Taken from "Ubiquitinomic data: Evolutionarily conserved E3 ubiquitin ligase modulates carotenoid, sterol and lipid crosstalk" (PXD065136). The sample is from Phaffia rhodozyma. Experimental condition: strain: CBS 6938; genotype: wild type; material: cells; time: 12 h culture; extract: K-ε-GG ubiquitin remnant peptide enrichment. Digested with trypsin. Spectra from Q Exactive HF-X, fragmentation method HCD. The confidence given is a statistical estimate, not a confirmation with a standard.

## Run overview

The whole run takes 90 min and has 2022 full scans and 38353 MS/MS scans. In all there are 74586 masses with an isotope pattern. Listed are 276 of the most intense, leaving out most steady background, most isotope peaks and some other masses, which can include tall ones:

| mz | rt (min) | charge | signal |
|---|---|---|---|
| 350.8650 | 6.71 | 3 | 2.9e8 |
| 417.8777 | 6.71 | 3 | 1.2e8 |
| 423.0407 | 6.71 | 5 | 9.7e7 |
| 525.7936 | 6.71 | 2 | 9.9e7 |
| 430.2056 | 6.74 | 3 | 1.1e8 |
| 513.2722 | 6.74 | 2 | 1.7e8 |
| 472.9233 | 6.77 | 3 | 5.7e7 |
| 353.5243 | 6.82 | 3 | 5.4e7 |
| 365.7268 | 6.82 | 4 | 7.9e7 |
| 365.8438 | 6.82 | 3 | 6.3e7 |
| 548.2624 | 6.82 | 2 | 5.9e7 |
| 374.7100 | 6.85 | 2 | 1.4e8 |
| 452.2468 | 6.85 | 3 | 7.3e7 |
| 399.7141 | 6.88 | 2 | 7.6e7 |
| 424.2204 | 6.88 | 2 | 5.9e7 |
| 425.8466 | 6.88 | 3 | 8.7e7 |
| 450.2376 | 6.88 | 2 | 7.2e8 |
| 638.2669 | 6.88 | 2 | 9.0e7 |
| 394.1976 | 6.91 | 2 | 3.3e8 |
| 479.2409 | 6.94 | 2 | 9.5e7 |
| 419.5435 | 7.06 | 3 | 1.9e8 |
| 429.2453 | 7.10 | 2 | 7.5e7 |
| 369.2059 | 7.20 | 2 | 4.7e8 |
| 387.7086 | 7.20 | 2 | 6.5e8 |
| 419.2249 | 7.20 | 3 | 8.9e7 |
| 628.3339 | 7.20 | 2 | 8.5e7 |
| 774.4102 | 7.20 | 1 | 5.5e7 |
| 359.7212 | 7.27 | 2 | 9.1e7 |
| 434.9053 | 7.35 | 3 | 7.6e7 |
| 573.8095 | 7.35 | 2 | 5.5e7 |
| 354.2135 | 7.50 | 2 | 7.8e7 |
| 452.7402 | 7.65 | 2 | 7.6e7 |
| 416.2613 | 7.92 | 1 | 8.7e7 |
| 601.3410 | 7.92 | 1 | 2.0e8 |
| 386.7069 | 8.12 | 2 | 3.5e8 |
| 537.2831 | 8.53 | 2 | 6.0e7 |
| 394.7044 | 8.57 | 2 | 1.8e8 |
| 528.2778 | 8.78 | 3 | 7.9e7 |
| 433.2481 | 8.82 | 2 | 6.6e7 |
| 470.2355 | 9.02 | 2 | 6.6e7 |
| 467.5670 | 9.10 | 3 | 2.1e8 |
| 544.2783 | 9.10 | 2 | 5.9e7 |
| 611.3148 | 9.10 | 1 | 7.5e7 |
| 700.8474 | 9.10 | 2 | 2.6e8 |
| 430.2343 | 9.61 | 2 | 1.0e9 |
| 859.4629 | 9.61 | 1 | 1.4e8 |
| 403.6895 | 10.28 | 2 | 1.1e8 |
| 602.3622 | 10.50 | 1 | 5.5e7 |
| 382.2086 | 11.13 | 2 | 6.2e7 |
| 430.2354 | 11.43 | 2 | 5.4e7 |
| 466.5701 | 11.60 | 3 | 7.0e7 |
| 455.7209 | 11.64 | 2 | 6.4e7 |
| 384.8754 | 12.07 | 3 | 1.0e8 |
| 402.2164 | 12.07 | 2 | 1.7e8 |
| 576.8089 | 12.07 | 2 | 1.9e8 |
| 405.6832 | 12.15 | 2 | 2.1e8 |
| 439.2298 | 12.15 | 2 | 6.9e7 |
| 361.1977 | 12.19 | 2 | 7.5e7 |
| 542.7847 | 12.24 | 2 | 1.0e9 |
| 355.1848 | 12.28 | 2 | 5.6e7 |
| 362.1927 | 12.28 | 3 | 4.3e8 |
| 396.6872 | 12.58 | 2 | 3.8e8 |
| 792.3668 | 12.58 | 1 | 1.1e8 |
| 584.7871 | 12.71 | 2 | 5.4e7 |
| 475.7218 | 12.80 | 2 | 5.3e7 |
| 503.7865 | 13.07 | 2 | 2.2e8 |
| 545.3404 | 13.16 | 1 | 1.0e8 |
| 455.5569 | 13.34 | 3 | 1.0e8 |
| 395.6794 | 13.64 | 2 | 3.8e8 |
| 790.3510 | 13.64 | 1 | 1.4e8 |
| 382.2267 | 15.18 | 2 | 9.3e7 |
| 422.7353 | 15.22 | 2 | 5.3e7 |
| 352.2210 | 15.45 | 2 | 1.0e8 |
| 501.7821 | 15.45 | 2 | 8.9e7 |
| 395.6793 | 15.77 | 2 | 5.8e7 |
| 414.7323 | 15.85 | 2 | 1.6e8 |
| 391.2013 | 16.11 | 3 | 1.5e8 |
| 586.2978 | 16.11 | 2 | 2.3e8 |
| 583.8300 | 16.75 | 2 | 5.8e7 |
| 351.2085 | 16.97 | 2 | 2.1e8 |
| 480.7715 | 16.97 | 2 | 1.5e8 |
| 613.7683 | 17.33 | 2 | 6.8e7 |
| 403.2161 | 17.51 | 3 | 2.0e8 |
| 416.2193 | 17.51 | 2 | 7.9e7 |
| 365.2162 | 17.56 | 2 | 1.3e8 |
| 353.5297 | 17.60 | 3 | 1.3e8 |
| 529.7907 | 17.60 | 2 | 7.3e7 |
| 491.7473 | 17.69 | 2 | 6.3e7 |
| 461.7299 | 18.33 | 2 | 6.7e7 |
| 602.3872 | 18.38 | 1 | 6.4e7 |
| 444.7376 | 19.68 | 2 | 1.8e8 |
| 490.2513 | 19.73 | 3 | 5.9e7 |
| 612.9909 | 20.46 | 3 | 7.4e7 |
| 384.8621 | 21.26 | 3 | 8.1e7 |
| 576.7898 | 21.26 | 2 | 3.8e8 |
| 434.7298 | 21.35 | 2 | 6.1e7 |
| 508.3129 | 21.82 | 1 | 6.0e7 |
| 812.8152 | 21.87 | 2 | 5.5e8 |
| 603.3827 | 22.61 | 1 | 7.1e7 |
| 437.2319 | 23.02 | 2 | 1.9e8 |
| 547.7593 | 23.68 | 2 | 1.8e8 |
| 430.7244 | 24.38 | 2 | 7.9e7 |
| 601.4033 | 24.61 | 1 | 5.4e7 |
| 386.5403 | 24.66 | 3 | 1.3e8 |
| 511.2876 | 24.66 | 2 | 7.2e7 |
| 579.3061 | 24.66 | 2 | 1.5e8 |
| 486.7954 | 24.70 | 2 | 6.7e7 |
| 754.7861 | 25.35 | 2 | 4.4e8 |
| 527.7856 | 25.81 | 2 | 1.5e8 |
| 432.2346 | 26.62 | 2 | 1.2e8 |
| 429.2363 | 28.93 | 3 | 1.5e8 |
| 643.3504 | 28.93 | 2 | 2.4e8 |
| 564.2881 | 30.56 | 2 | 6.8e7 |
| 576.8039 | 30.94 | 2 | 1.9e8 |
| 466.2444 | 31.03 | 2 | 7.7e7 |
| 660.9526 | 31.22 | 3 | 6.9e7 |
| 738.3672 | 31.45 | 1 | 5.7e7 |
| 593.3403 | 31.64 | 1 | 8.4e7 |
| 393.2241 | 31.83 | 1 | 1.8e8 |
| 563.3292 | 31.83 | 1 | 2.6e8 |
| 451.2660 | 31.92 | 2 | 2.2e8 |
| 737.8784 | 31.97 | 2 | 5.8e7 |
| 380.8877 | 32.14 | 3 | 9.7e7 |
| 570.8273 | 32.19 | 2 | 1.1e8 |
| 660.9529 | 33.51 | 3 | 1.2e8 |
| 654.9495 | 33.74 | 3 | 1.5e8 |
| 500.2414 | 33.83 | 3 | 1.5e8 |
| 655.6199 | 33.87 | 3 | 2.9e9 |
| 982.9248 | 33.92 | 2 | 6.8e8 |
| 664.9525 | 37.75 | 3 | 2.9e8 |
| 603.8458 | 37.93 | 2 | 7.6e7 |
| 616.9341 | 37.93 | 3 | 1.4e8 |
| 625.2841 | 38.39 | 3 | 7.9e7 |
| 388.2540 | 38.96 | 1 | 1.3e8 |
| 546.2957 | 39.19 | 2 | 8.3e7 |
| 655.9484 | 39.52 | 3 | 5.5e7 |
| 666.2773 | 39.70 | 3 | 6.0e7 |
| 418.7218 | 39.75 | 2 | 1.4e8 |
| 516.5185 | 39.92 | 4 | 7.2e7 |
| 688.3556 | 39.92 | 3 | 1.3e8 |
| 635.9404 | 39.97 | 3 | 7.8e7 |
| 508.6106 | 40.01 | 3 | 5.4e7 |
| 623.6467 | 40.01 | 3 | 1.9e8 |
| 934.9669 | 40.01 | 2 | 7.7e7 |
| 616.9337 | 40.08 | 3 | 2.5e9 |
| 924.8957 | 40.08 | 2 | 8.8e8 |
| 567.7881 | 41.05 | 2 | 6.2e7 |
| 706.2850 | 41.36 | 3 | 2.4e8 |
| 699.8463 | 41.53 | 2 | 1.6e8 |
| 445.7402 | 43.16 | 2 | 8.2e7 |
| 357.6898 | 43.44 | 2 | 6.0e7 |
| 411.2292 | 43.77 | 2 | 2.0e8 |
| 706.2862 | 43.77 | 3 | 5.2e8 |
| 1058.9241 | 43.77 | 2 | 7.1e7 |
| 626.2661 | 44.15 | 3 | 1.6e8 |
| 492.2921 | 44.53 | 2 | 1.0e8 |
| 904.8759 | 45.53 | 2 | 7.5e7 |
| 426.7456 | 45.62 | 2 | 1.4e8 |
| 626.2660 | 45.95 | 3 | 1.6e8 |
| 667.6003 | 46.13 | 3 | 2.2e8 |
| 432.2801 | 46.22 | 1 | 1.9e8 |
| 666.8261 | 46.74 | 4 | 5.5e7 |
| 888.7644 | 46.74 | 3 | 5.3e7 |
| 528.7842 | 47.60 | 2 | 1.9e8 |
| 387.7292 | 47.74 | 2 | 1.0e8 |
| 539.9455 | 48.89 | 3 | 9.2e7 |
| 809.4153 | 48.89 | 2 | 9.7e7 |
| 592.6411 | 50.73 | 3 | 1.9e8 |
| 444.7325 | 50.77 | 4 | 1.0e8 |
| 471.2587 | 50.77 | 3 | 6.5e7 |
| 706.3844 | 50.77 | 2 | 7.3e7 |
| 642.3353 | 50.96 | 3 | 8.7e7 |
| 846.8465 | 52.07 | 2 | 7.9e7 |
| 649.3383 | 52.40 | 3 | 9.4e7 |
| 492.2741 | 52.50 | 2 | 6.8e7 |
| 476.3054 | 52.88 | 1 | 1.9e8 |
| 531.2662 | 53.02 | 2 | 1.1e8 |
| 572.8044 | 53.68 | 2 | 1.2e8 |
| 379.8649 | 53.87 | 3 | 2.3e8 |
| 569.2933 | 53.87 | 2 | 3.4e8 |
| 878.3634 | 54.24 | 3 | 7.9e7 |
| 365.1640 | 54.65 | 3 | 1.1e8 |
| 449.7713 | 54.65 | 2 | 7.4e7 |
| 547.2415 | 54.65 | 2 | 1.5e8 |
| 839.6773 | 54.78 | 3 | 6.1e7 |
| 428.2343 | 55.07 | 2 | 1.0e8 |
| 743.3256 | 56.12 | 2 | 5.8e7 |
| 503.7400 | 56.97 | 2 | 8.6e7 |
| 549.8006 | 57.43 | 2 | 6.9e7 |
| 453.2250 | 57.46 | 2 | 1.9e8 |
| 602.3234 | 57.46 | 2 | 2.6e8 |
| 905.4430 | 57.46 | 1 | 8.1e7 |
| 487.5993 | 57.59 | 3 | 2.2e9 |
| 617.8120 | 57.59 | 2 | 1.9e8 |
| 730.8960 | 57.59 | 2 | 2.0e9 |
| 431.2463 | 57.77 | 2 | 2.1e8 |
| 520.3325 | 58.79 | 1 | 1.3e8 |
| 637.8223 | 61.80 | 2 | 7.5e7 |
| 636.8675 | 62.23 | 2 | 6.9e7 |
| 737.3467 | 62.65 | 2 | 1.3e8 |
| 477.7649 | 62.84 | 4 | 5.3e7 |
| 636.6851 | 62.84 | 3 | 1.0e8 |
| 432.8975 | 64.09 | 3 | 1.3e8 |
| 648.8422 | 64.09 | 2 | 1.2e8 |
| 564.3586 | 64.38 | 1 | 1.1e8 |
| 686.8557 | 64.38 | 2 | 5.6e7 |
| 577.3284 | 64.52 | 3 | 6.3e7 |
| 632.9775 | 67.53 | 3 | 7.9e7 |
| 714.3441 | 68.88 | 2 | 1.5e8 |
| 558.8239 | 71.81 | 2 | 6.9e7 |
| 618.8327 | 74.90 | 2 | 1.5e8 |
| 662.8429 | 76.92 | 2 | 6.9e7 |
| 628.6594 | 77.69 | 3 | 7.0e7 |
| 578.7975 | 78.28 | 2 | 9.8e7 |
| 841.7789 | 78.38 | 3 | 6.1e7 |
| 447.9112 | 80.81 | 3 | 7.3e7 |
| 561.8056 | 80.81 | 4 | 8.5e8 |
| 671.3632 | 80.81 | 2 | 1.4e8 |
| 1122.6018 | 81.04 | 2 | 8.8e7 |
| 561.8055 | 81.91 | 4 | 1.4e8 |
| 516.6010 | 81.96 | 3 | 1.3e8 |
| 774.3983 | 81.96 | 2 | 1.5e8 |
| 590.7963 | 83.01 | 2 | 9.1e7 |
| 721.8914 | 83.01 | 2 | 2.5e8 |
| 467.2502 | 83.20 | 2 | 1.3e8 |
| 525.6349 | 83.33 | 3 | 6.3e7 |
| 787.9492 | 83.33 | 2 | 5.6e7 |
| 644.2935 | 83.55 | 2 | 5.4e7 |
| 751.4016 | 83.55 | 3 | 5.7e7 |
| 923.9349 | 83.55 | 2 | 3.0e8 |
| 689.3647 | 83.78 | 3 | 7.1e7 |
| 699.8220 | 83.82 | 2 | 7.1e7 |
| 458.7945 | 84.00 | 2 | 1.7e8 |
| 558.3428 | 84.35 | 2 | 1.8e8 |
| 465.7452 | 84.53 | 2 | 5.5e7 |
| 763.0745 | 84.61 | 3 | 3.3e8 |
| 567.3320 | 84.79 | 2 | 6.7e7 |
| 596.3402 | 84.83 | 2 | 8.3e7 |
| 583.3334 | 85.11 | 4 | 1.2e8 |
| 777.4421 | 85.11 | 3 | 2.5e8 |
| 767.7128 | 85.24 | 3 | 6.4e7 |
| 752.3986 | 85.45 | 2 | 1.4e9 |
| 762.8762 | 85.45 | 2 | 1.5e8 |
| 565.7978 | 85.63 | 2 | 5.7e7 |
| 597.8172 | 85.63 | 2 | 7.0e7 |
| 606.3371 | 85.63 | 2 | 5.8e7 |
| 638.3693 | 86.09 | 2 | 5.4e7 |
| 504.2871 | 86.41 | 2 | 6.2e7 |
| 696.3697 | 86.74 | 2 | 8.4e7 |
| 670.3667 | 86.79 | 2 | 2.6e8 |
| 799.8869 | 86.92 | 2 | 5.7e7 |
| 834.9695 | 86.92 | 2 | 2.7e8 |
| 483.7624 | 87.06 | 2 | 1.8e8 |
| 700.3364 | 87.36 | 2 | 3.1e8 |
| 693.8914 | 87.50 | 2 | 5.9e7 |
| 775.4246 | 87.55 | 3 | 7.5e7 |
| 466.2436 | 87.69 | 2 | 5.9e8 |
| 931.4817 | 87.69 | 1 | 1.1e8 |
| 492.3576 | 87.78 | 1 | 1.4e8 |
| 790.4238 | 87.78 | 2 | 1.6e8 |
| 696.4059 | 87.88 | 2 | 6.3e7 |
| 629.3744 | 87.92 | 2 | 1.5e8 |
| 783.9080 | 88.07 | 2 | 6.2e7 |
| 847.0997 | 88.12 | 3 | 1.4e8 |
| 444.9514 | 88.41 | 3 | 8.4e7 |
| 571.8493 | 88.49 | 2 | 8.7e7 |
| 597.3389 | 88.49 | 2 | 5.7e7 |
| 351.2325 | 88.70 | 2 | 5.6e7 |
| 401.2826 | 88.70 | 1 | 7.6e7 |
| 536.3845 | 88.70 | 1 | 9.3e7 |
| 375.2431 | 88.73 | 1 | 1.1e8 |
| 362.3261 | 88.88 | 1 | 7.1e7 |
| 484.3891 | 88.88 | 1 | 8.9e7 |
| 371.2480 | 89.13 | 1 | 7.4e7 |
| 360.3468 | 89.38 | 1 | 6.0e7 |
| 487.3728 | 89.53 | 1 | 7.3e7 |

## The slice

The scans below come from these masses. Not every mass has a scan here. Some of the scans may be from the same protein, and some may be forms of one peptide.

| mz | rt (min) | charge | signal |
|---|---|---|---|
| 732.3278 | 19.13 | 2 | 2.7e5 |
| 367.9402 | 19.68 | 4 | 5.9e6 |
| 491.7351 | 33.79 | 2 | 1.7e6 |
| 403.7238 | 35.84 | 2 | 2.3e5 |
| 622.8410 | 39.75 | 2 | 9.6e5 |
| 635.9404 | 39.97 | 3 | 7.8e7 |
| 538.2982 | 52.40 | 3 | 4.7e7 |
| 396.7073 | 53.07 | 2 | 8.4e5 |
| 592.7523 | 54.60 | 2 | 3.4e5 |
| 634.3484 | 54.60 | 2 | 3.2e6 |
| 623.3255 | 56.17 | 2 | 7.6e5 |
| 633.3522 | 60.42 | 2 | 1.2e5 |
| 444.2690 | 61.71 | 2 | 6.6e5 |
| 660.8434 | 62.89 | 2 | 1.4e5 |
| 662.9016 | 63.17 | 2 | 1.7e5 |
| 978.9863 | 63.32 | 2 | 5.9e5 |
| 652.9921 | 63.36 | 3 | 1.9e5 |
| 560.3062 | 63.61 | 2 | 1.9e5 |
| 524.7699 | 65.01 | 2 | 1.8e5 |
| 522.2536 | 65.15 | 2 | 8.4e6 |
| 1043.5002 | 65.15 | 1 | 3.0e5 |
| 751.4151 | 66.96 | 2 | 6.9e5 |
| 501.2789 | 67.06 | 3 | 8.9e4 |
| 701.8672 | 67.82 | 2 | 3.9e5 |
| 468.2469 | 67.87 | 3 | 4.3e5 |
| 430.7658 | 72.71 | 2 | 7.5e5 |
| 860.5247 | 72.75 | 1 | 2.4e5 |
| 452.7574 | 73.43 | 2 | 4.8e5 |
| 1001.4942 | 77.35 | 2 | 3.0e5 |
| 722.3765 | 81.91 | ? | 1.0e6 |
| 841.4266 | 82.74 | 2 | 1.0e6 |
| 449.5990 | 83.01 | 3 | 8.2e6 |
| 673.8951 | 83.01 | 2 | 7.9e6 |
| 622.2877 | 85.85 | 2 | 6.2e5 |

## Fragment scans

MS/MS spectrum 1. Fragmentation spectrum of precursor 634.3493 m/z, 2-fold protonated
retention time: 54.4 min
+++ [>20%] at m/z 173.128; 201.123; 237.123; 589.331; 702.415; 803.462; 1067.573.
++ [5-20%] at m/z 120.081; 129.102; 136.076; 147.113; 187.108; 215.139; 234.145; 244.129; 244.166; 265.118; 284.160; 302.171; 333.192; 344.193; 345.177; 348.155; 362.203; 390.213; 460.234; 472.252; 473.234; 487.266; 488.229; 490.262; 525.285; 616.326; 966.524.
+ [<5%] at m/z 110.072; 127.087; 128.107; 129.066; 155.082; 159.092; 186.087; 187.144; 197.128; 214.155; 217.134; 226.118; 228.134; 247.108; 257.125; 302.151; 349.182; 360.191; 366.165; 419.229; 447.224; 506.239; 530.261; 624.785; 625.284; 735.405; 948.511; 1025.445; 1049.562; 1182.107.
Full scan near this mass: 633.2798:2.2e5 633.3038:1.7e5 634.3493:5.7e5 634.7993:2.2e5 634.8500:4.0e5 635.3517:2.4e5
Proposed sequence: SITYTLVQQSK
Reliability: 99%
Source protein: Vacuolar protein sorting-associated protein 1 (A0A0F7SHU2, Phaffia rhodozyma)
Identified fragments: 147.11 is y1 | 234.15 is y2 | 362.20 is y3 | 490.26 is y4 | 589.33 is y5 | 702.42 is y6 | 803.46 is y7 | 966.52 is y8 | 1067.57 is y9 | 201.12 is b2 | 302.17 is b3 | 129.10 is y1-H2O | 344.19 is y3-H2O | 345.18 is y3-NH3 | 472.25 is y4-H2O | 473.23 is y4-NH3 | 948.51 is y8-H2O | 1049.56 is y9-H2O | 525.29 is y9-H2O(2+) | 284.16 is b3-H2O | 447.22 is b4-H2O | 173.13 is a2 | 187.14 is int(IT-CO) | 197.13 is int(IT-H2O) | 215.14 is int(IT) | 228.13 is int(VQ) | 237.12 is int(TY-CO) | 247.11 is int(TY-H2O) | 257.13 is int(QQ) | 265.12 is int(TY) | 348.16 is int(TYT-H2O) | 366.17 is int(TYT) | 136.08 is Imm-Y

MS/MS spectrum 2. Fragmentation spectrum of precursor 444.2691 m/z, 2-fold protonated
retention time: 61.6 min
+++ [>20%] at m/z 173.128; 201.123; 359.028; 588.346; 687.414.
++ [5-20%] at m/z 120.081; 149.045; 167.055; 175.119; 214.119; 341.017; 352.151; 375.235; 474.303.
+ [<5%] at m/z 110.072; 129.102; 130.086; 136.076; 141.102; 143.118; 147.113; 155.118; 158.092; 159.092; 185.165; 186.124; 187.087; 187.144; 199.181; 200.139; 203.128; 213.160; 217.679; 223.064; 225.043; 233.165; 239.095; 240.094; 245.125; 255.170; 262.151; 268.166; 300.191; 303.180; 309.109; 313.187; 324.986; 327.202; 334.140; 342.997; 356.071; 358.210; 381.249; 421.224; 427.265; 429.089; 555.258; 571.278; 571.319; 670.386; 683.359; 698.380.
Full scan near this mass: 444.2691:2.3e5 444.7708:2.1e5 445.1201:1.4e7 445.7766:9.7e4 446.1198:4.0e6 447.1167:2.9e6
Proposed sequence: SLVNVLSR
Reliability: 99%
Source protein: Phospholipase A2-activating protein (Contains WD40 repeats) (A0A0F7SR46, Phaffia rhodozyma)
Identified fragments: 175.12 is y1 | 262.15 is y2 | 375.24 is y3 | 474.30 is y4 | 588.35 is y5 | 687.41 is y6 | 201.12 is b2 | 300.19 is b3 | 158.09 is y1-NH3 | 245.13 is y2-NH3 | 358.21 is y3-NH3 | 571.32 is y5-NH3 | 670.39 is y6-NH3 | 173.13 is a2 | 185.17 is int(LV-CO) | 186.12 is int(VN-CO) | 213.16 is int(LV) | 214.12 is int(VN) | 313.19 is int(VNV) | 327.20 is int(LVN)

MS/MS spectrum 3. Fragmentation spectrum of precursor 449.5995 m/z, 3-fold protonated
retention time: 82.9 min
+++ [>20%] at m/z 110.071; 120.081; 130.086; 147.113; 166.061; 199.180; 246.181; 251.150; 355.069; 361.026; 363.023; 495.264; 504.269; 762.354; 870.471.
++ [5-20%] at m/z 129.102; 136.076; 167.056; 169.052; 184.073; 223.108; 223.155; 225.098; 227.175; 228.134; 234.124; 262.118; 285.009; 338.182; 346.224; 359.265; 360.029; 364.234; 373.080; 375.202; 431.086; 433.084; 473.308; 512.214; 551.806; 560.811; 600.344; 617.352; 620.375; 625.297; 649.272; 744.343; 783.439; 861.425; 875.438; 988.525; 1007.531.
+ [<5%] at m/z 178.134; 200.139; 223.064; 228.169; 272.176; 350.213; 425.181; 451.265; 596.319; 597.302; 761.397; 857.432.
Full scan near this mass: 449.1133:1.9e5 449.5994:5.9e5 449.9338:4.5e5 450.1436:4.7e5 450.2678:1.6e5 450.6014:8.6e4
Proposed sequence: LLIHSYFNIVK
Reliability: 99%
Source protein: Vacuolar protein sorting-associated protein 1 (A0A0F7SHU2, Phaffia rhodozyma)
Identified fragments: 147.11 is y1 | 246.18 is y2 | 359.27 is y3 | 473.31 is y4 | 620.38 is y5 | 783.44 is y6 | 870.47 is y7 | 1007.53 is y8 | 504.27 is y8(2+) | 560.81 is y9(2+) | 617.35 is y10(2+) | 227.18 is b2 | 988.53 is b8 | 129.10 is y1-H2O | 130.09 is y1-NH3 | 228.17 is y2-H2O | 495.26 is y8-H2O(2+) | 551.81 is y9-H2O(2+) | 199.18 is a2 | 200.14 is int(NI-CO) | 223.16 is int(IH-CO) | 225.10 is int(HS) | 228.13 is int(NI) | 234.12 is int(FN-CO) | 251.15 is int(IH) | 262.12 is int(FN) | 338.18 is int(IHS) | 364.23 is int(LIH) | 375.20 is int(FNI) | 425.18 is int(YFN) | 451.27 is int(LIHS) | 512.21 is int(SYFN) | 110.07 is Imm-H | 120.08 is Imm-F | 136.08 is Imm-Y

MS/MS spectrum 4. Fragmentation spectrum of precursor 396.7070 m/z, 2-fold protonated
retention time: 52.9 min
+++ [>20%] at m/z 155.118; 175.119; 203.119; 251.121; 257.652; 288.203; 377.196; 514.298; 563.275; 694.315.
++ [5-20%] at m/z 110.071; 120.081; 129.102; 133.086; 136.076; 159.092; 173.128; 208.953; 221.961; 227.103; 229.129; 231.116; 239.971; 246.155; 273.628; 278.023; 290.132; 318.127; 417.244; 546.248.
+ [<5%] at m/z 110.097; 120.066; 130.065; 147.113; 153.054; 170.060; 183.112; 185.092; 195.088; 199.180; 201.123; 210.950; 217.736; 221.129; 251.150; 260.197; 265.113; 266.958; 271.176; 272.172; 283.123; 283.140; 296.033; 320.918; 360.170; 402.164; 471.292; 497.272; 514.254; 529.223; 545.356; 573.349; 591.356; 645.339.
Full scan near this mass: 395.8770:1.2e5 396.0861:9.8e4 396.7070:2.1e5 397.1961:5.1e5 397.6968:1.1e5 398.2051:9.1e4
Proposed sequence: none found

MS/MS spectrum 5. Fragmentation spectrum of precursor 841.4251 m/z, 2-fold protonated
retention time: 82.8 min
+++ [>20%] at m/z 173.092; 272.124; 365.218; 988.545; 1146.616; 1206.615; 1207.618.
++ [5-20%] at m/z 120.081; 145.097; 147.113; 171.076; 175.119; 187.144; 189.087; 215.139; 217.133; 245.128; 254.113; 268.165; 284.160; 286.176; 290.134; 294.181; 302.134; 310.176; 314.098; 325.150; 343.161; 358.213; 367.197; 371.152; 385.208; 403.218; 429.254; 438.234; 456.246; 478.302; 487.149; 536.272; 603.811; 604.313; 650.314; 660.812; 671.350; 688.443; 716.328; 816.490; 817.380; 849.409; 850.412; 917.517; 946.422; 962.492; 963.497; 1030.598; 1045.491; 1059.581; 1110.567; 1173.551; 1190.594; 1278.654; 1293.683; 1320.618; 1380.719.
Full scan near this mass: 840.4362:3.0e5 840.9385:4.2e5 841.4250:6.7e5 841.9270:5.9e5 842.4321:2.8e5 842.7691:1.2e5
Proposed sequence: TAESFSAGDQPIIAFK
Reliability: 99%
Source protein: Replication protein A subunit (A0A0F7ST61, Phaffia rhodozyma)
Identified fragments: 147.11 is y1 | 294.18 is y2 | 365.22 is y3 | 478.30 is y4 | 688.44 is y6 | 816.49 is y7 | 988.55 is y9 | 1059.58 is y10 | 1146.62 is y11 | 1293.68 is y12 | 1380.72 is y13 | 173.09 is b2 | 302.13 is b3 | 371.15 is b4-H2O | 145.10 is a2 | 120.08 is Imm-F

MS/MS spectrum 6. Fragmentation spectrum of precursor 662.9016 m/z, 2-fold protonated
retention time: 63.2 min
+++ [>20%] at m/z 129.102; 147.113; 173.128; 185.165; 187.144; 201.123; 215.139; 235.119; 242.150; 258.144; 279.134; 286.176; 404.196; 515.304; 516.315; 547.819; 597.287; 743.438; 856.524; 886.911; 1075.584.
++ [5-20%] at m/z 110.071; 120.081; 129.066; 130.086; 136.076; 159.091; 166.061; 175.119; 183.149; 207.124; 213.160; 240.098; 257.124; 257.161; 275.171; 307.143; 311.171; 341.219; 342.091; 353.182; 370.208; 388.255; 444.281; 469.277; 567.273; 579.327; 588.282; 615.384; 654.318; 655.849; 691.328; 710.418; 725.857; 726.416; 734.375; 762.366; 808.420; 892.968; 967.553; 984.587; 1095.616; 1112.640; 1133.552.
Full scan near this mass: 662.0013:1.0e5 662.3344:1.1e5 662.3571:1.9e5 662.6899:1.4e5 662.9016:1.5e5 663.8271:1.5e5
Proposed sequence: VLQQIQVQLQK
Reliability: 99%
Source protein: Prefoldin beta-like (A0A0F7SNH9, Phaffia rhodozyma)
Identified fragments: 147.11 is y1 | 275.17 is y2 | 388.26 is y3 | 516.32 is y4 | 615.38 is y5 | 743.44 is y6 | 856.52 is y7 | 984.59 is y8 | 1112.64 is y9 | 213.16 is b2 | 341.22 is b3 | 469.28 is b4 | 710.42 is b6 | 129.10 is y1-H2O | 130.09 is y1-NH3 | 257.16 is y2-H2O | 258.14 is y2-NH3 | 726.42 is y6-NH3 | 967.55 is y8-NH3 | 1095.62 is y9-NH3 | 185.17 is a2 | 370.21 is int(LQQ)

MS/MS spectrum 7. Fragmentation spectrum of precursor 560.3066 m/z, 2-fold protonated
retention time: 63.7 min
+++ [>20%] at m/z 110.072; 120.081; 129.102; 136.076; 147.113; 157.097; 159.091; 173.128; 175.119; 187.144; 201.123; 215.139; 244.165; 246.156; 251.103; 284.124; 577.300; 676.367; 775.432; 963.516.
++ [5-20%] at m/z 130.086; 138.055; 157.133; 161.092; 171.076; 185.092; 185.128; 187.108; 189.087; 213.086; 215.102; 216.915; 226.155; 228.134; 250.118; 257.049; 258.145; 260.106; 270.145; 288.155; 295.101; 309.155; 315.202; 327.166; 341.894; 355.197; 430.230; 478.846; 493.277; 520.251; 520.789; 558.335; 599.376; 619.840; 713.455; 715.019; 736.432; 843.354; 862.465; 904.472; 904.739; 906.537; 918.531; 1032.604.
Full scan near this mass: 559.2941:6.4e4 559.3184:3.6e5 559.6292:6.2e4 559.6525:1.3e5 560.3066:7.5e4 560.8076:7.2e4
Proposed sequence: GVTSVVFDAPK
Reliability: 99%
Source protein: Cell-cycle nuclear protein, contains WD-40 repeats (A0A0F7SL55, Phaffia rhodozyma)
Identified fragments: 147.11 is y1 | 244.17 is y2 | 315.20 is y3 | 430.23 is y4 | 577.30 is y5 | 676.37 is y6 | 775.43 is y7 | 862.47 is y8 | 963.52 is y9 | 157.10 is b2 | 258.15 is b3 | 130.09 is y1-NH3 | 226.16 is y2-H2O | 327.17 is b4-H2O | 129.10 is a2 | 270.15 is int(VTS-H2O) | 284.12 is int(DAP) | 288.16 is int(VTS) | 120.08 is Imm-F

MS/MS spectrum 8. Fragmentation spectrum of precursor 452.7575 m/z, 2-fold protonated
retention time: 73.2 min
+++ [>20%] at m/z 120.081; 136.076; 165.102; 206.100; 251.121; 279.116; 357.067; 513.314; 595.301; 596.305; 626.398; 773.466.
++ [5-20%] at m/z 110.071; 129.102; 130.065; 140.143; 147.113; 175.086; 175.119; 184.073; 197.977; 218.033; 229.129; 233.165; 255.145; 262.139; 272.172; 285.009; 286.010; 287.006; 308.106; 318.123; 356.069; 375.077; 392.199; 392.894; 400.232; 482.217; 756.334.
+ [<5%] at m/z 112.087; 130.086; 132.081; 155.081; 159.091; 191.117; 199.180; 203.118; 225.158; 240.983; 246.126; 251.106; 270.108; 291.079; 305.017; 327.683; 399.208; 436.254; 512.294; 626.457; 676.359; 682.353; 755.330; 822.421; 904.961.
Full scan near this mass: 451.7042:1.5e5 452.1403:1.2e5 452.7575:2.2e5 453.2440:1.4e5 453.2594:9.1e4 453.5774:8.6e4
Proposed sequence: MFLLQPR
Reliability: 99%
Source protein: Prefoldin beta-like (A0A0F7SNH9, Phaffia rhodozyma)
Identified fragments: 175.12 is y1 | 272.17 is y2 | 400.23 is y3 | 513.31 is y4 | 626.40 is y5 | 773.47 is y6 | 279.12 is b2 | 392.20 is b3 | 255.15 is y2-NH3 | 251.12 is a2 | 112.09 is Imm-R-NH3 | 120.08 is Imm-F

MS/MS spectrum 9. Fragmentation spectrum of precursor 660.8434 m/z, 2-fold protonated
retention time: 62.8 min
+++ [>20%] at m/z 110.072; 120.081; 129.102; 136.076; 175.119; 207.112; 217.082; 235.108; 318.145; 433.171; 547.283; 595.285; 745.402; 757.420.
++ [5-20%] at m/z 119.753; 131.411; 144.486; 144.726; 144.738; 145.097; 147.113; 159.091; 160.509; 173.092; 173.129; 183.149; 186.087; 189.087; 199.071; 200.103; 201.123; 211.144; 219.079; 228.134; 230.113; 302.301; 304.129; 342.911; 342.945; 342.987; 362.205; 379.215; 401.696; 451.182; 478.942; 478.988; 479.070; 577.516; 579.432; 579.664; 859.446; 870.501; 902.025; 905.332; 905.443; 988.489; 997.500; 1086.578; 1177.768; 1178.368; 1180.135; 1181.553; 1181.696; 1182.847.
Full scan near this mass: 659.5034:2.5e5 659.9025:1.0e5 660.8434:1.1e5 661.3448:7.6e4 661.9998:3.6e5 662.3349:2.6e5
Proposed sequence: SFSELPIGQTNK
Reliability: 99%
Source protein: Phospholipase A2-activating protein (Contains WD40 repeats) (A0A0F7SR46, Phaffia rhodozyma)
Identified fragments: 147.11 is y1 | 362.21 is y3 | 547.28 is y5 | 757.42 is y7 | 379.22 is y7(2+) | 870.50 is y8 | 1086.58 is y10 | 235.11 is b2 | 451.18 is b4 | 129.10 is y1-H2O | 304.13 is b3-H2O | 433.17 is b4-H2O | 207.11 is a2 | 120.08 is Imm-F

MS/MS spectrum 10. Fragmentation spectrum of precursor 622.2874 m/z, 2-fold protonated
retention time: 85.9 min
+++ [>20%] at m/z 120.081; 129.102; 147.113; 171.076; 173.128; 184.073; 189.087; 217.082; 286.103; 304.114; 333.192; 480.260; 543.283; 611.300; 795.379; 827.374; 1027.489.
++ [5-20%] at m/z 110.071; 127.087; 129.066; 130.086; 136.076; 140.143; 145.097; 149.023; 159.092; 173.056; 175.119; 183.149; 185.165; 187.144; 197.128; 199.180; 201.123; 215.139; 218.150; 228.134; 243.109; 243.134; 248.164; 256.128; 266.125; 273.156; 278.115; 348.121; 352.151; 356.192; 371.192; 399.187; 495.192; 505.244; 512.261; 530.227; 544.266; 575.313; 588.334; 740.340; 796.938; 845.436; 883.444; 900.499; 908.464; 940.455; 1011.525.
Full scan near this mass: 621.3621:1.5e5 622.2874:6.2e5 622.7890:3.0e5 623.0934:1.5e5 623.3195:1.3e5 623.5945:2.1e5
Proposed sequence: TDSLSEMFWK
Reliability: 99%
Source protein: Thioredoxin-like fold (A0A0F7SF05, Phaffia rhodozyma)
Identified fragments: 147.11 is y1 | 333.19 is y2 | 480.26 is y3 | 611.30 is y4 | 740.34 is y5 | 827.37 is y6 | 940.46 is y7 | 1027.49 is y8 | 217.08 is b2 | 304.11 is b3 | 129.10 is y1-H2O | 130.09 is y1-NH3 | 505.24 is y8-H2O(2+) | 286.10 is b3-H2O | 399.19 is b4-H2O | 189.09 is a2 | 173.13 is int(SL-CO) | 201.12 is int(SL) | 348.12 is int(SEM) | 495.19 is int(SEMF) | 120.08 is Imm-F | 159.09 is Imm-W

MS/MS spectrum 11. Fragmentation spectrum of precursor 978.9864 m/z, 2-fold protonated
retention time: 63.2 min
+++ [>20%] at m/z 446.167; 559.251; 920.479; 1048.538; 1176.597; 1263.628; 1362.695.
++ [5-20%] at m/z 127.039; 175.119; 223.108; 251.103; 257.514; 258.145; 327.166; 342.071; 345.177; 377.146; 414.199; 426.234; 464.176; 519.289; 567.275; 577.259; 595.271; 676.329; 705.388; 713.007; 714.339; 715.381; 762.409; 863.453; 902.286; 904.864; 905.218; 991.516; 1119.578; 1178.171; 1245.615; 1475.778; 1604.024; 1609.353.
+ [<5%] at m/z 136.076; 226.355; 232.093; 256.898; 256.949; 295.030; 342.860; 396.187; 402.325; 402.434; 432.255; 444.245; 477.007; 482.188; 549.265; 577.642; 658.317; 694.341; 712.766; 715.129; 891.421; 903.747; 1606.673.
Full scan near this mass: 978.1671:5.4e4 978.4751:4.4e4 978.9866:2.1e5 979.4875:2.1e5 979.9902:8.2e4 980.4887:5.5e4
Proposed sequence: SYSGSLVSGAGAGTGSVSSGLR
Reliability: 99%
Source protein: Replication protein A subunit (A0A0F7ST61, Phaffia rhodozyma)
Identified fragments: 175.12 is y1 | 432.26 is y4 | 519.29 is y5 | 705.39 is y7 | 762.41 is y8 | 863.45 is y9 | 920.48 is y10 | 991.52 is y11 | 1048.54 is y12 | 1119.58 is y13 | 1176.60 is y14 | 1263.63 is y15 | 1362.70 is y16 | 1475.78 is y17 | 251.10 is b2 | 482.19 is b5 | 595.27 is b6 | 694.34 is b7 | 1245.62 is y15-H2O | 377.15 is b4-H2O | 464.18 is b5-H2O | 577.26 is b6-H2O | 676.33 is b7-H2O | 891.42 is b10-H2O | 223.11 is a2 | 567.28 is a6 | 232.09 is int(SGS) | 258.15 is int(GSL) | 345.18 is int(SGSL) | 136.08 is Imm-Y

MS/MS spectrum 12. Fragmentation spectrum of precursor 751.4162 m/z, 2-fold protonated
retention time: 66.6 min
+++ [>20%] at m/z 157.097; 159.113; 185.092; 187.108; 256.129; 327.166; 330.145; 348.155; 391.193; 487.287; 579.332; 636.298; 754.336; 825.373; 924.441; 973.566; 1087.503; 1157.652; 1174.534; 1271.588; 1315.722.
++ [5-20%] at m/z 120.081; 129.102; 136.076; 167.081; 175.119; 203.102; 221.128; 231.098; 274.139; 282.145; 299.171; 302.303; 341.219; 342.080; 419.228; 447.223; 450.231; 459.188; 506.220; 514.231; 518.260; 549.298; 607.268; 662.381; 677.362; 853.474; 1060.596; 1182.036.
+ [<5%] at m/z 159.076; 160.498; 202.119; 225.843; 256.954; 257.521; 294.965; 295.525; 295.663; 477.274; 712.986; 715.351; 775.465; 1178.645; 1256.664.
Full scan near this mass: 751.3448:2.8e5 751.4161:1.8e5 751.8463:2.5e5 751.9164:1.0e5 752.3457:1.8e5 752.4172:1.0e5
Proposed sequence: SVSAPSPTLIVSTSR
Reliability: 99%
Source protein: Phospholipase A2-activating protein (Contains WD40 repeats) (A0A0F7SR46, Phaffia rhodozyma)
Identified fragments: 175.12 is y1 | 450.23 is y4 | 549.30 is y5 | 662.38 is y6 | 775.47 is y7 | 973.57 is y9 | 487.29 is y9(2+) | 1060.60 is y10 | 1157.65 is y11 | 579.33 is y11(2+) | 1315.72 is y13 | 187.11 is b2 | 274.14 is b3 | 256.13 is b3-H2O | 327.17 is b4-H2O | 159.11 is a2 | 282.15 is int(PSP)

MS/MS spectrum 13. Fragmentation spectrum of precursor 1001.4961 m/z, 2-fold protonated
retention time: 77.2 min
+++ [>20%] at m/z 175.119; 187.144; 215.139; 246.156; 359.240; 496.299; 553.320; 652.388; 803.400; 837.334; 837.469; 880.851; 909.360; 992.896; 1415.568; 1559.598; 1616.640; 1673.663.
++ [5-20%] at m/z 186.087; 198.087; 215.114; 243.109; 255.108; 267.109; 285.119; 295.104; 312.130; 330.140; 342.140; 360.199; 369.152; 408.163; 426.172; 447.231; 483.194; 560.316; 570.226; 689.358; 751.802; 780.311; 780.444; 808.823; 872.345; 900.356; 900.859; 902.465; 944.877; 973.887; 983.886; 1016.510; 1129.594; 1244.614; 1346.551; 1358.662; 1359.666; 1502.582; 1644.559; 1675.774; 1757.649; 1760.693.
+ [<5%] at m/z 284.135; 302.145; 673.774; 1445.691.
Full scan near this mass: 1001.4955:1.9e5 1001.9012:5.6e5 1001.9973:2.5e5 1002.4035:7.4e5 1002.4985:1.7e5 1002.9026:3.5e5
Proposed sequence: TIIDGGSNDLNVNELSGGAR
Reliability: 99%
Source protein: Vacuolar protein sorting-associated protein 1 (A0A0F7SHU2, Phaffia rhodozyma)
Identified fragments: 175.12 is y1 | 246.16 is y2 | 360.20 is y4 | 447.23 is y5 | 560.32 is y6 | 689.36 is y7 | 803.40 is y8 | 902.47 is y9 | 1016.51 is y10 | 1129.59 is y11 | 1244.61 is y12 | 1358.66 is y13 | 1445.69 is y14 | 215.14 is b2 | 187.14 is a2 | 186.09 is int(GGA) | 1359.67 is y13+i

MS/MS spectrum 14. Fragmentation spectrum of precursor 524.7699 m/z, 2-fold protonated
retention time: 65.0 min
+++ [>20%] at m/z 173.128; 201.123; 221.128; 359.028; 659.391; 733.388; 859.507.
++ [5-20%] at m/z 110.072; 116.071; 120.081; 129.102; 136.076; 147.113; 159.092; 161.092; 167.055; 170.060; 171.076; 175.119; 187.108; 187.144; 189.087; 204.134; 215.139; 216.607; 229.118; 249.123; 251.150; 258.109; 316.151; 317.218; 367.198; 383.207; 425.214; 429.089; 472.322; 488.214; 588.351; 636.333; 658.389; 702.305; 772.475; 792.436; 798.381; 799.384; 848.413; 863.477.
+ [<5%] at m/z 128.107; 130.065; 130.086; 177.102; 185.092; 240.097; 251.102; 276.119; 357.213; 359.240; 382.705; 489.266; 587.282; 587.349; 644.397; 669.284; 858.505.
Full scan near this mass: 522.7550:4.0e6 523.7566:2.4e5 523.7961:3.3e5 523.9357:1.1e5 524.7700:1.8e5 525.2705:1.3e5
Proposed sequence: SIDPFDQVK
Reliability: 99%
Source protein: Vacuolar protein sorting-associated protein 1 (A0A0F7SHU2, Phaffia rhodozyma)
Identified fragments: 147.11 is y1 | 489.27 is y4 | 636.33 is y5 | 733.39 is y6 | 367.20 is y6(2+) | 848.41 is y7 | 201.12 is b2 | 316.15 is b3 | 129.10 is y1-H2O | 130.09 is y1-NH3 | 357.21 is y3-NH3 | 173.13 is a2 | 488.21 is int(PFDQ) | 587.28 is int(PFDQV) | 120.08 is Imm-F

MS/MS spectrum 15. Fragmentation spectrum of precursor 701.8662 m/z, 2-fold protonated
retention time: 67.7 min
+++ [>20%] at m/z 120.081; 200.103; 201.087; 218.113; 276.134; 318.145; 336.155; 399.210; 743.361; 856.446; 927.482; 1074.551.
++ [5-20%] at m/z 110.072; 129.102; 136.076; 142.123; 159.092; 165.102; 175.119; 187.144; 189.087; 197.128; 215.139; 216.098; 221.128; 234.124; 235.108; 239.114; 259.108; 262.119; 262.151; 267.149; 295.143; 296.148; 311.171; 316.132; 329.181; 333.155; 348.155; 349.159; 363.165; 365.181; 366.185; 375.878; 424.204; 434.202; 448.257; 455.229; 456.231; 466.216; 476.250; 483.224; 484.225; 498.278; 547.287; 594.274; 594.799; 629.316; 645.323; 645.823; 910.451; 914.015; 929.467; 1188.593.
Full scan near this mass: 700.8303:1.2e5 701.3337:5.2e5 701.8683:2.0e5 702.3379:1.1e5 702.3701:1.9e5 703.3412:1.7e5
Proposed sequence: LTNFAINMVHSR
Reliability: 99%
Source protein: Replication protein A subunit (A0A0F7ST61, Phaffia rhodozyma)
Identified fragments: 175.12 is y1 | 262.15 is y2 | 399.21 is y3 | 498.28 is y4 | 629.32 is y5 | 743.36 is y6 | 856.45 is y7 | 927.48 is y8 | 1074.55 is y9 | 1188.59 is y10 | 594.80 is y10(2+) | 645.32 is y11(2+) | 215.14 is b2 | 329.18 is b3 | 476.25 is b4 | 547.29 is b5 | 910.45 is y8-NH3 | 197.13 is b2-H2O | 311.17 is b3-H2O | 187.14 is a2 | 448.26 is a4 | 216.10 is int(TN) | 234.12 is int(NF-CO) | 262.12 is int(NF) | 333.16 is int(NFA) | 363.17 is int(TNF) | 434.20 is int(TNFA) | 110.07 is Imm-H | 120.08 is Imm-F | 645.82 is y11(2+)+i

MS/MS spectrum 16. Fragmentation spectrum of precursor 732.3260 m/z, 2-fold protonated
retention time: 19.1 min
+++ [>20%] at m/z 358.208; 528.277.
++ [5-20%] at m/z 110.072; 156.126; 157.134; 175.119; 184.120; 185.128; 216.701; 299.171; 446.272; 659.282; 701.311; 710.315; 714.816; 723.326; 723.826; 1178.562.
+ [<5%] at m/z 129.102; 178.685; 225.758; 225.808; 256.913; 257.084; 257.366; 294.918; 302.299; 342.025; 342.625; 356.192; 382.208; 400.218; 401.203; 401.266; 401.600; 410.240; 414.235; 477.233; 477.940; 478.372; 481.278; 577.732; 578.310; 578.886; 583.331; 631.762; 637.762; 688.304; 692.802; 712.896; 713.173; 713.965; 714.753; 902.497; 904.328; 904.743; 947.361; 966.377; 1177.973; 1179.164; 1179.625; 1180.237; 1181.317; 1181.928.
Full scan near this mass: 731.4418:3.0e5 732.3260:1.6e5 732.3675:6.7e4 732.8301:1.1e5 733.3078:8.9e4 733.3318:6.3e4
Proposed sequence: no reliable match

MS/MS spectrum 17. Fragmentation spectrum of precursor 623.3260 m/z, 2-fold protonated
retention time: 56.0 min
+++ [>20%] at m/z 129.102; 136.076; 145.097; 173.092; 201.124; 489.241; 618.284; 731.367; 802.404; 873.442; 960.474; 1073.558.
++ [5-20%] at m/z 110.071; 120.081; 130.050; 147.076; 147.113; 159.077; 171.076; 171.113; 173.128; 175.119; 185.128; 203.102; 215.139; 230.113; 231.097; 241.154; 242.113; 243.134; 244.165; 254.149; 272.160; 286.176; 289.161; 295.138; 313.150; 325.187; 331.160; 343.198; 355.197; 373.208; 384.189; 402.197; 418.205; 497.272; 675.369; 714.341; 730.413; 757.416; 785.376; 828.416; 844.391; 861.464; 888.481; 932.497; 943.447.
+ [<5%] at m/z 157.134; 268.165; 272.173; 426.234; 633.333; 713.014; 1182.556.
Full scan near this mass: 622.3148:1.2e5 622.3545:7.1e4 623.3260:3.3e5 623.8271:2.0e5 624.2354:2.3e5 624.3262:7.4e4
Proposed sequence: TAISAALEAERN
Reliability: 99%
Source protein: Vacuolar protein sorting-associated protein 1 (A0A0F7SHU2, Phaffia rhodozyma)
Identified fragments: 289.16 is y2 | 418.21 is y3 | 489.24 is y4 | 618.28 is y5 | 731.37 is y6 | 802.40 is y7 | 873.44 is y8 | 960.47 is y9 | 1073.56 is y10 | 173.09 is b2 | 286.18 is b3 | 373.21 is b4 | 757.42 is b8 | 714.34 is y6-NH3 | 785.38 is y7-NH3 | 943.45 is y9-NH3 | 268.17 is b3-H2O | 355.20 is b4-H2O | 426.23 is b5-H2O | 497.27 is b6-H2O | 145.10 is a2 | 157.13 is int(AI-CO) | 159.08 is int(SA) | 173.13 is int(IS-CO) | 185.13 is int(AI) | 201.12 is int(IS) | 215.14 is int(LE-CO) | 230.11 is int(SAA) | 243.13 is int(LE) | 254.15 is int(AIS-H2O) | 272.16 is int(AIS) | 343.20 is int(AISA)

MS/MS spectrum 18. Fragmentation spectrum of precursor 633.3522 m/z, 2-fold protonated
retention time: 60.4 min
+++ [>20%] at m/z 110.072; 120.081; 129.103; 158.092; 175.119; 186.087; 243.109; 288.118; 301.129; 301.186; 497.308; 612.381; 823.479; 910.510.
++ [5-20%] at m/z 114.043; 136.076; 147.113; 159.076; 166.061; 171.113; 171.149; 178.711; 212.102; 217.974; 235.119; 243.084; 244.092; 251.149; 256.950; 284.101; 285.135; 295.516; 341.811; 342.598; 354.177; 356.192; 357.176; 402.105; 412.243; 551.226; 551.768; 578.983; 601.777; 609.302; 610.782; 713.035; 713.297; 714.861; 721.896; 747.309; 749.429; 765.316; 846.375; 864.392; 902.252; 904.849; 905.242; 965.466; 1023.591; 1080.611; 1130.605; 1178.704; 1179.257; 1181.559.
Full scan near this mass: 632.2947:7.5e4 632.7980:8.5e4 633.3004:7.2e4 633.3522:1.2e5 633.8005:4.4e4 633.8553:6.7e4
Proposed sequence: NAGISPNPINLR
Reliability: 99%
Source protein: Vacuolar protein sorting-associated protein 1 (A0A0F7SHU2, Phaffia rhodozyma)
Identified fragments: 175.12 is y1 | 612.38 is y5 | 823.48 is y7 | 412.24 is y7(2+) | 910.51 is y8 | 1023.59 is y9 | 1080.61 is y10 | 186.09 is b2 | 243.11 is b3 | 356.19 is b4 | 158.09 is a2

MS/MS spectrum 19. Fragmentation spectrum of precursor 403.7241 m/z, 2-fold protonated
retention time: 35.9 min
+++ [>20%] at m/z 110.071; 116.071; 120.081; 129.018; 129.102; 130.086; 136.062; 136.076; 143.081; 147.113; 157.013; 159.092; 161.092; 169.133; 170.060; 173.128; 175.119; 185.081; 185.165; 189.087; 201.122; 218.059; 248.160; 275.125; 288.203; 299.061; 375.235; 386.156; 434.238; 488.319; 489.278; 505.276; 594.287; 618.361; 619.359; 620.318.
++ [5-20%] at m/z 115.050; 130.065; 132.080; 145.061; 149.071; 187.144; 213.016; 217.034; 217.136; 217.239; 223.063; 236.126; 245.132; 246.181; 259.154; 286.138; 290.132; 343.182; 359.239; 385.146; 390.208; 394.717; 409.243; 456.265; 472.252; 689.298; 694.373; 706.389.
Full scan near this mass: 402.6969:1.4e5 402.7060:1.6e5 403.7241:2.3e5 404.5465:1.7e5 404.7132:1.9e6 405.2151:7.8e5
Proposed sequence: STIAWTK
Reliability: 98%
Source protein: Phospholipase A2-activating protein (Contains WD40 repeats) (A0A0F7SR46, Phaffia rhodozyma)
Identified fragments: 147.11 is y1 | 248.16 is y2 | 434.24 is y3 | 505.28 is y4 | 618.36 is y5 | 189.09 is b2 | 129.10 is y1-H2O | 130.09 is y1-NH3 | 161.09 is a2 | 394.72 is parent-H2O(2+) | 472.25 is int(TIAW) | 159.09 is Imm-W

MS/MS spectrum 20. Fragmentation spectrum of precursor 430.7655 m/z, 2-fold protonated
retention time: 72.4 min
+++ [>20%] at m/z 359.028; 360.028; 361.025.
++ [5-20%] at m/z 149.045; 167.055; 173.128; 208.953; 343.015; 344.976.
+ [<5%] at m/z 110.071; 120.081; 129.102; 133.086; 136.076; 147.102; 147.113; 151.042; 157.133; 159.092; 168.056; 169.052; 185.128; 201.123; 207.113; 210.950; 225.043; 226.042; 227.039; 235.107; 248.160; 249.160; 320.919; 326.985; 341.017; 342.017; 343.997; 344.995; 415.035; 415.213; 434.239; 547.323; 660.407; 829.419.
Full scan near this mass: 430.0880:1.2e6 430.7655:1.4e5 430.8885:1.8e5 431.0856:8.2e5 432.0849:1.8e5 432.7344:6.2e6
Proposed sequence: SIILWTK
Reliability: 90%
Source protein: Phospholipase A2-activating protein (Contains WD40 repeats) (A0A0F7SR46, Phaffia rhodozyma)
Identified fragments: 147.11 is y1 | 248.16 is y2 | 434.24 is y3 | 547.32 is y4 | 660.41 is y5 | 201.12 is b2 | 129.10 is y1-H2O | 173.13 is a2 | 159.09 is Imm-W

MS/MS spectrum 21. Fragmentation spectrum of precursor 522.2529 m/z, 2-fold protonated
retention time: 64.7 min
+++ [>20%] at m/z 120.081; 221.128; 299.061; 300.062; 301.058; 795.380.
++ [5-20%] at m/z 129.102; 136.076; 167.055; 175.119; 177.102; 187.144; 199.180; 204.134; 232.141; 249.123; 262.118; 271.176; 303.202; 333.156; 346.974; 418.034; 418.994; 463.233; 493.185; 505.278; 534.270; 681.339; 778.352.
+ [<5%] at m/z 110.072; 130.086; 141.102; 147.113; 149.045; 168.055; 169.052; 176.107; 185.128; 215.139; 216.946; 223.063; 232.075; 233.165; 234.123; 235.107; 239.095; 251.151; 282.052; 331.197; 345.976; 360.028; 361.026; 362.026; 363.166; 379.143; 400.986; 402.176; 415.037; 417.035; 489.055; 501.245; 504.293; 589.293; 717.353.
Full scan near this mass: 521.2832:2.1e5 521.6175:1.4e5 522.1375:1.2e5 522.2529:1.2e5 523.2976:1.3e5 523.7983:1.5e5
Proposed sequence: TFNFAC(+57.02)VGK
Reliability: 99%
Source protein: Replication protein A subunit (A0A0F7ST61, Phaffia rhodozyma)
Identified fragments: 147.11 is y1 | 204.13 is y2 | 303.20 is y3 | 463.23 is y4 | 534.27 is y5 | 681.34 is y6 | 795.38 is y7 | 249.12 is b2 | 363.17 is b3 | 129.10 is y1-H2O | 130.09 is y1-NH3 | 778.35 is y7-NH3 | 221.13 is a2 | 232.08 is int(AC(+57.02)) | 234.12 is int(FN-CO) | 262.12 is int(FN) | 333.16 is int(NFA) | 379.14 is int(FAC(+57.02)) | 493.19 is int(NFAC(+57.02)) | 120.08 is Imm-F

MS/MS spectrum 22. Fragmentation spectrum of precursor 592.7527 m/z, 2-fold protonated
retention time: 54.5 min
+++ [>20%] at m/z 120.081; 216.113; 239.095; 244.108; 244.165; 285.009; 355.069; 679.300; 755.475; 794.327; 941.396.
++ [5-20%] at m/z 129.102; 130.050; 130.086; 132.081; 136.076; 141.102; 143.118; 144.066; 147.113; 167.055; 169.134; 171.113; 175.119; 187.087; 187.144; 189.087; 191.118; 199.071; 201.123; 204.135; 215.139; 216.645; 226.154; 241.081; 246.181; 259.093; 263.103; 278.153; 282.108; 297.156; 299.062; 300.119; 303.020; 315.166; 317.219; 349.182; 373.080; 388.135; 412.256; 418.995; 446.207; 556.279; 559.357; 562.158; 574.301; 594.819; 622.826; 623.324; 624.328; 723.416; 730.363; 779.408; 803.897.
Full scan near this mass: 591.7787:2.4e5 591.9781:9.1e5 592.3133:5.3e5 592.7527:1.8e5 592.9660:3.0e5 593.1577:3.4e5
Proposed sequence: GWFDSQDSSR
Reliability: 85%
Source protein: Replication protein A subunit (A0A0F7ST61, Phaffia rhodozyma)
Identified fragments: 175.12 is y1 | 349.18 is y3 | 679.30 is y6 | 794.33 is y7 | 941.40 is y8 | 244.11 is b2 | 216.11 is a2 | 120.08 is Imm-F

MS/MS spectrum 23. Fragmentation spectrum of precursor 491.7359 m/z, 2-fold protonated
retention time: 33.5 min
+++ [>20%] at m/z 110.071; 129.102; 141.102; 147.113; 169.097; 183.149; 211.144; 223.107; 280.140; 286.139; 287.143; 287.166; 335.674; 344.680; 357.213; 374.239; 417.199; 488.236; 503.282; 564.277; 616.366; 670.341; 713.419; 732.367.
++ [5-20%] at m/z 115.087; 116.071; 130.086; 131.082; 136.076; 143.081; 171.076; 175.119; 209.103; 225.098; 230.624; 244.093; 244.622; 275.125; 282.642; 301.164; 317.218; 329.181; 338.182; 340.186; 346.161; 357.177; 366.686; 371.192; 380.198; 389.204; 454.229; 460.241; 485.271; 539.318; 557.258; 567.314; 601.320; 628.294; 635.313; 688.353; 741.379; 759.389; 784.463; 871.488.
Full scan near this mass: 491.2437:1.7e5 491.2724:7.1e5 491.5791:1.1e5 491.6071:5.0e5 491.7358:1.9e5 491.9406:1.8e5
Proposed sequence: SYPAPEYR
Reliability: 90%
Source protein: Replication protein A subunit (A0A0F7ST61, Phaffia rhodozyma)
Identified fragments: 175.12 is y1 | 338.18 is y2 | 564.28 is y4 | 282.64 is y4(2+) | 635.31 is y5 | 732.37 is y6 | 366.69 is y6(2+) | 223.11 is a2 | 136.08 is Imm-Y
Probable co-eluting peptide: AAHHAISAPIEGGIK (3+), giving 143.08 is b2 | 147.11 is y1 | 280.14 is b3 | 317.22 is y3 | 374.24 is y4 | 417.20 is b4 | 488.24 is b5 | 503.28 is y5 | 601.32 is b6 | 616.37 is y6 | 688.35 is b7 | 713.42 is y7 | 759.39 is b8 | 871.49 is y9

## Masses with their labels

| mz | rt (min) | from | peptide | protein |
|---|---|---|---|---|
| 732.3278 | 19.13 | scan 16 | not assigned | - |
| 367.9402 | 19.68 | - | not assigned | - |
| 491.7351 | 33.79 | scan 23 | SYPAPEYR | Replication protein A subunit (A0A0F7ST61) |
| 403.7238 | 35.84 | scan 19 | STIAWTK | Phospholipase A2-activating protein (Contains WD40 repeats) (A0A0F7SR46) |
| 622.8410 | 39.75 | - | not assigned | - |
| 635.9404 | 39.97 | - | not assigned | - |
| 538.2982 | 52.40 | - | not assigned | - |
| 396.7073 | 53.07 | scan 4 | not assigned | - |
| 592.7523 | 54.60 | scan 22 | GWFDSQDSSR | Replication protein A subunit (A0A0F7ST61) |
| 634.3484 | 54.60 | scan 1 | SITYTLVQQSK | Vacuolar protein sorting-associated protein 1 (A0A0F7SHU2) |
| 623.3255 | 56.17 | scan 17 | TAISAALEAERN | Vacuolar protein sorting-associated protein 1 (A0A0F7SHU2) |
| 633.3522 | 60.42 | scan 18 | NAGISPNPINLR | Vacuolar protein sorting-associated protein 1 (A0A0F7SHU2) |
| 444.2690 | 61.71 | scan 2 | SLVNVLSR | Phospholipase A2-activating protein (Contains WD40 repeats) (A0A0F7SR46) |
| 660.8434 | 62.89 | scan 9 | SFSELPIGQTNK | Phospholipase A2-activating protein (Contains WD40 repeats) (A0A0F7SR46) |
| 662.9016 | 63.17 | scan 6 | VLQQIQVQLQK | Prefoldin beta-like (A0A0F7SNH9) |
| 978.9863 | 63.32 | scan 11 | SYSGSLVSGAGAGTGSVSSGLR | Replication protein A subunit (A0A0F7ST61) |
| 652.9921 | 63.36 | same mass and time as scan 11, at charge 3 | SYSGSLVSGAGAGTGSVSSGLR | Replication protein A subunit (A0A0F7ST61) |
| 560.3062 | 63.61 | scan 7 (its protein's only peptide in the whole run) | GVTSVVFDAPK | Cell-cycle nuclear protein, contains WD-40 repeats (A0A0F7SL55) (rests on one peptide) |
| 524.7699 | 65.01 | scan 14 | SIDPFDQVK | Vacuolar protein sorting-associated protein 1 (A0A0F7SHU2) |
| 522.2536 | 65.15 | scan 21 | TFNFAC(+57.02)VGK | Replication protein A subunit (A0A0F7ST61) |
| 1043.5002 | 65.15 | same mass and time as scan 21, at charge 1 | TFNFAC(+57.02)VGK | Replication protein A subunit (A0A0F7ST61) |
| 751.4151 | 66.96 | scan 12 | SVSAPSPTLIVSTSR | Phospholipase A2-activating protein (Contains WD40 repeats) (A0A0F7SR46) |
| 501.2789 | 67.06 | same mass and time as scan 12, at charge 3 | SVSAPSPTLIVSTSR | Phospholipase A2-activating protein (Contains WD40 repeats) (A0A0F7SR46) |
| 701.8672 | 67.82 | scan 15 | LTNFAINMVHSR | Replication protein A subunit (A0A0F7ST61) |
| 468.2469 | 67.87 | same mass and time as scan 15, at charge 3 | LTNFAINMVHSR | Replication protein A subunit (A0A0F7ST61) |
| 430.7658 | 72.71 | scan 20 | SIILWTK | Phospholipase A2-activating protein (Contains WD40 repeats) (A0A0F7SR46) |
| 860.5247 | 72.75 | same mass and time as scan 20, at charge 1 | SIILWTK | Phospholipase A2-activating protein (Contains WD40 repeats) (A0A0F7SR46) |
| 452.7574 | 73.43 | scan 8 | MFLLQPR | Prefoldin beta-like (A0A0F7SNH9) |
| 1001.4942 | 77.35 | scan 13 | TIIDGGSNDLNVNELSGGAR | Vacuolar protein sorting-associated protein 1 (A0A0F7SHU2) |
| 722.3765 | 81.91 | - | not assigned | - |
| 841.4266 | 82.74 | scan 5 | TAESFSAGDQPIIAFK | Replication protein A subunit (A0A0F7ST61) |
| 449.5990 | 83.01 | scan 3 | LLIHSYFNIVK | Vacuolar protein sorting-associated protein 1 (A0A0F7SHU2) |
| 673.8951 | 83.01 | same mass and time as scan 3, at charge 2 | LLIHSYFNIVK | Vacuolar protein sorting-associated protein 1 (A0A0F7SHU2) |
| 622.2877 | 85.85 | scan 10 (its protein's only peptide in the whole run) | TDSLSEMFWK | Thioredoxin-like fold (A0A0F7SF05) (rests on one peptide) |

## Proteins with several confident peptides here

- Scans 1, 3, 13, 14, 17 and 18: 6 peptides of Vacuolar protein sorting-associated protein 1 (A0A0F7SHU2, Phaffia rhodozyma). These scans cover residues 135-146, 269-280, 363-382, 397-405, 614-624 and 634-644 of its 695 residues.
- Scans 2, 9, 12, 19 and 20: 5 peptides of Phospholipase A2-activating protein (Contains WD40 repeats) (A0A0F7SR46, Phaffia rhodozyma). These scans cover residues 22-36, 39-45, 182-188, 639-646 and 739-750 of its 855 residues.
- Scans 5, 11, 15, 21, 22 and 23: 6 peptides of Replication protein A subunit (A0A0F7ST61, Phaffia rhodozyma). These scans cover residues 84-95, 357-372, 406-415, 419-440, 506-513 and 569-577 of its 617 residues.
- Scans 6 and 8: 2 peptides of Prefoldin beta-like (A0A0F7SNH9, Phaffia rhodozyma). These scans cover residues 12-22 and 69-75 of its 126 residues.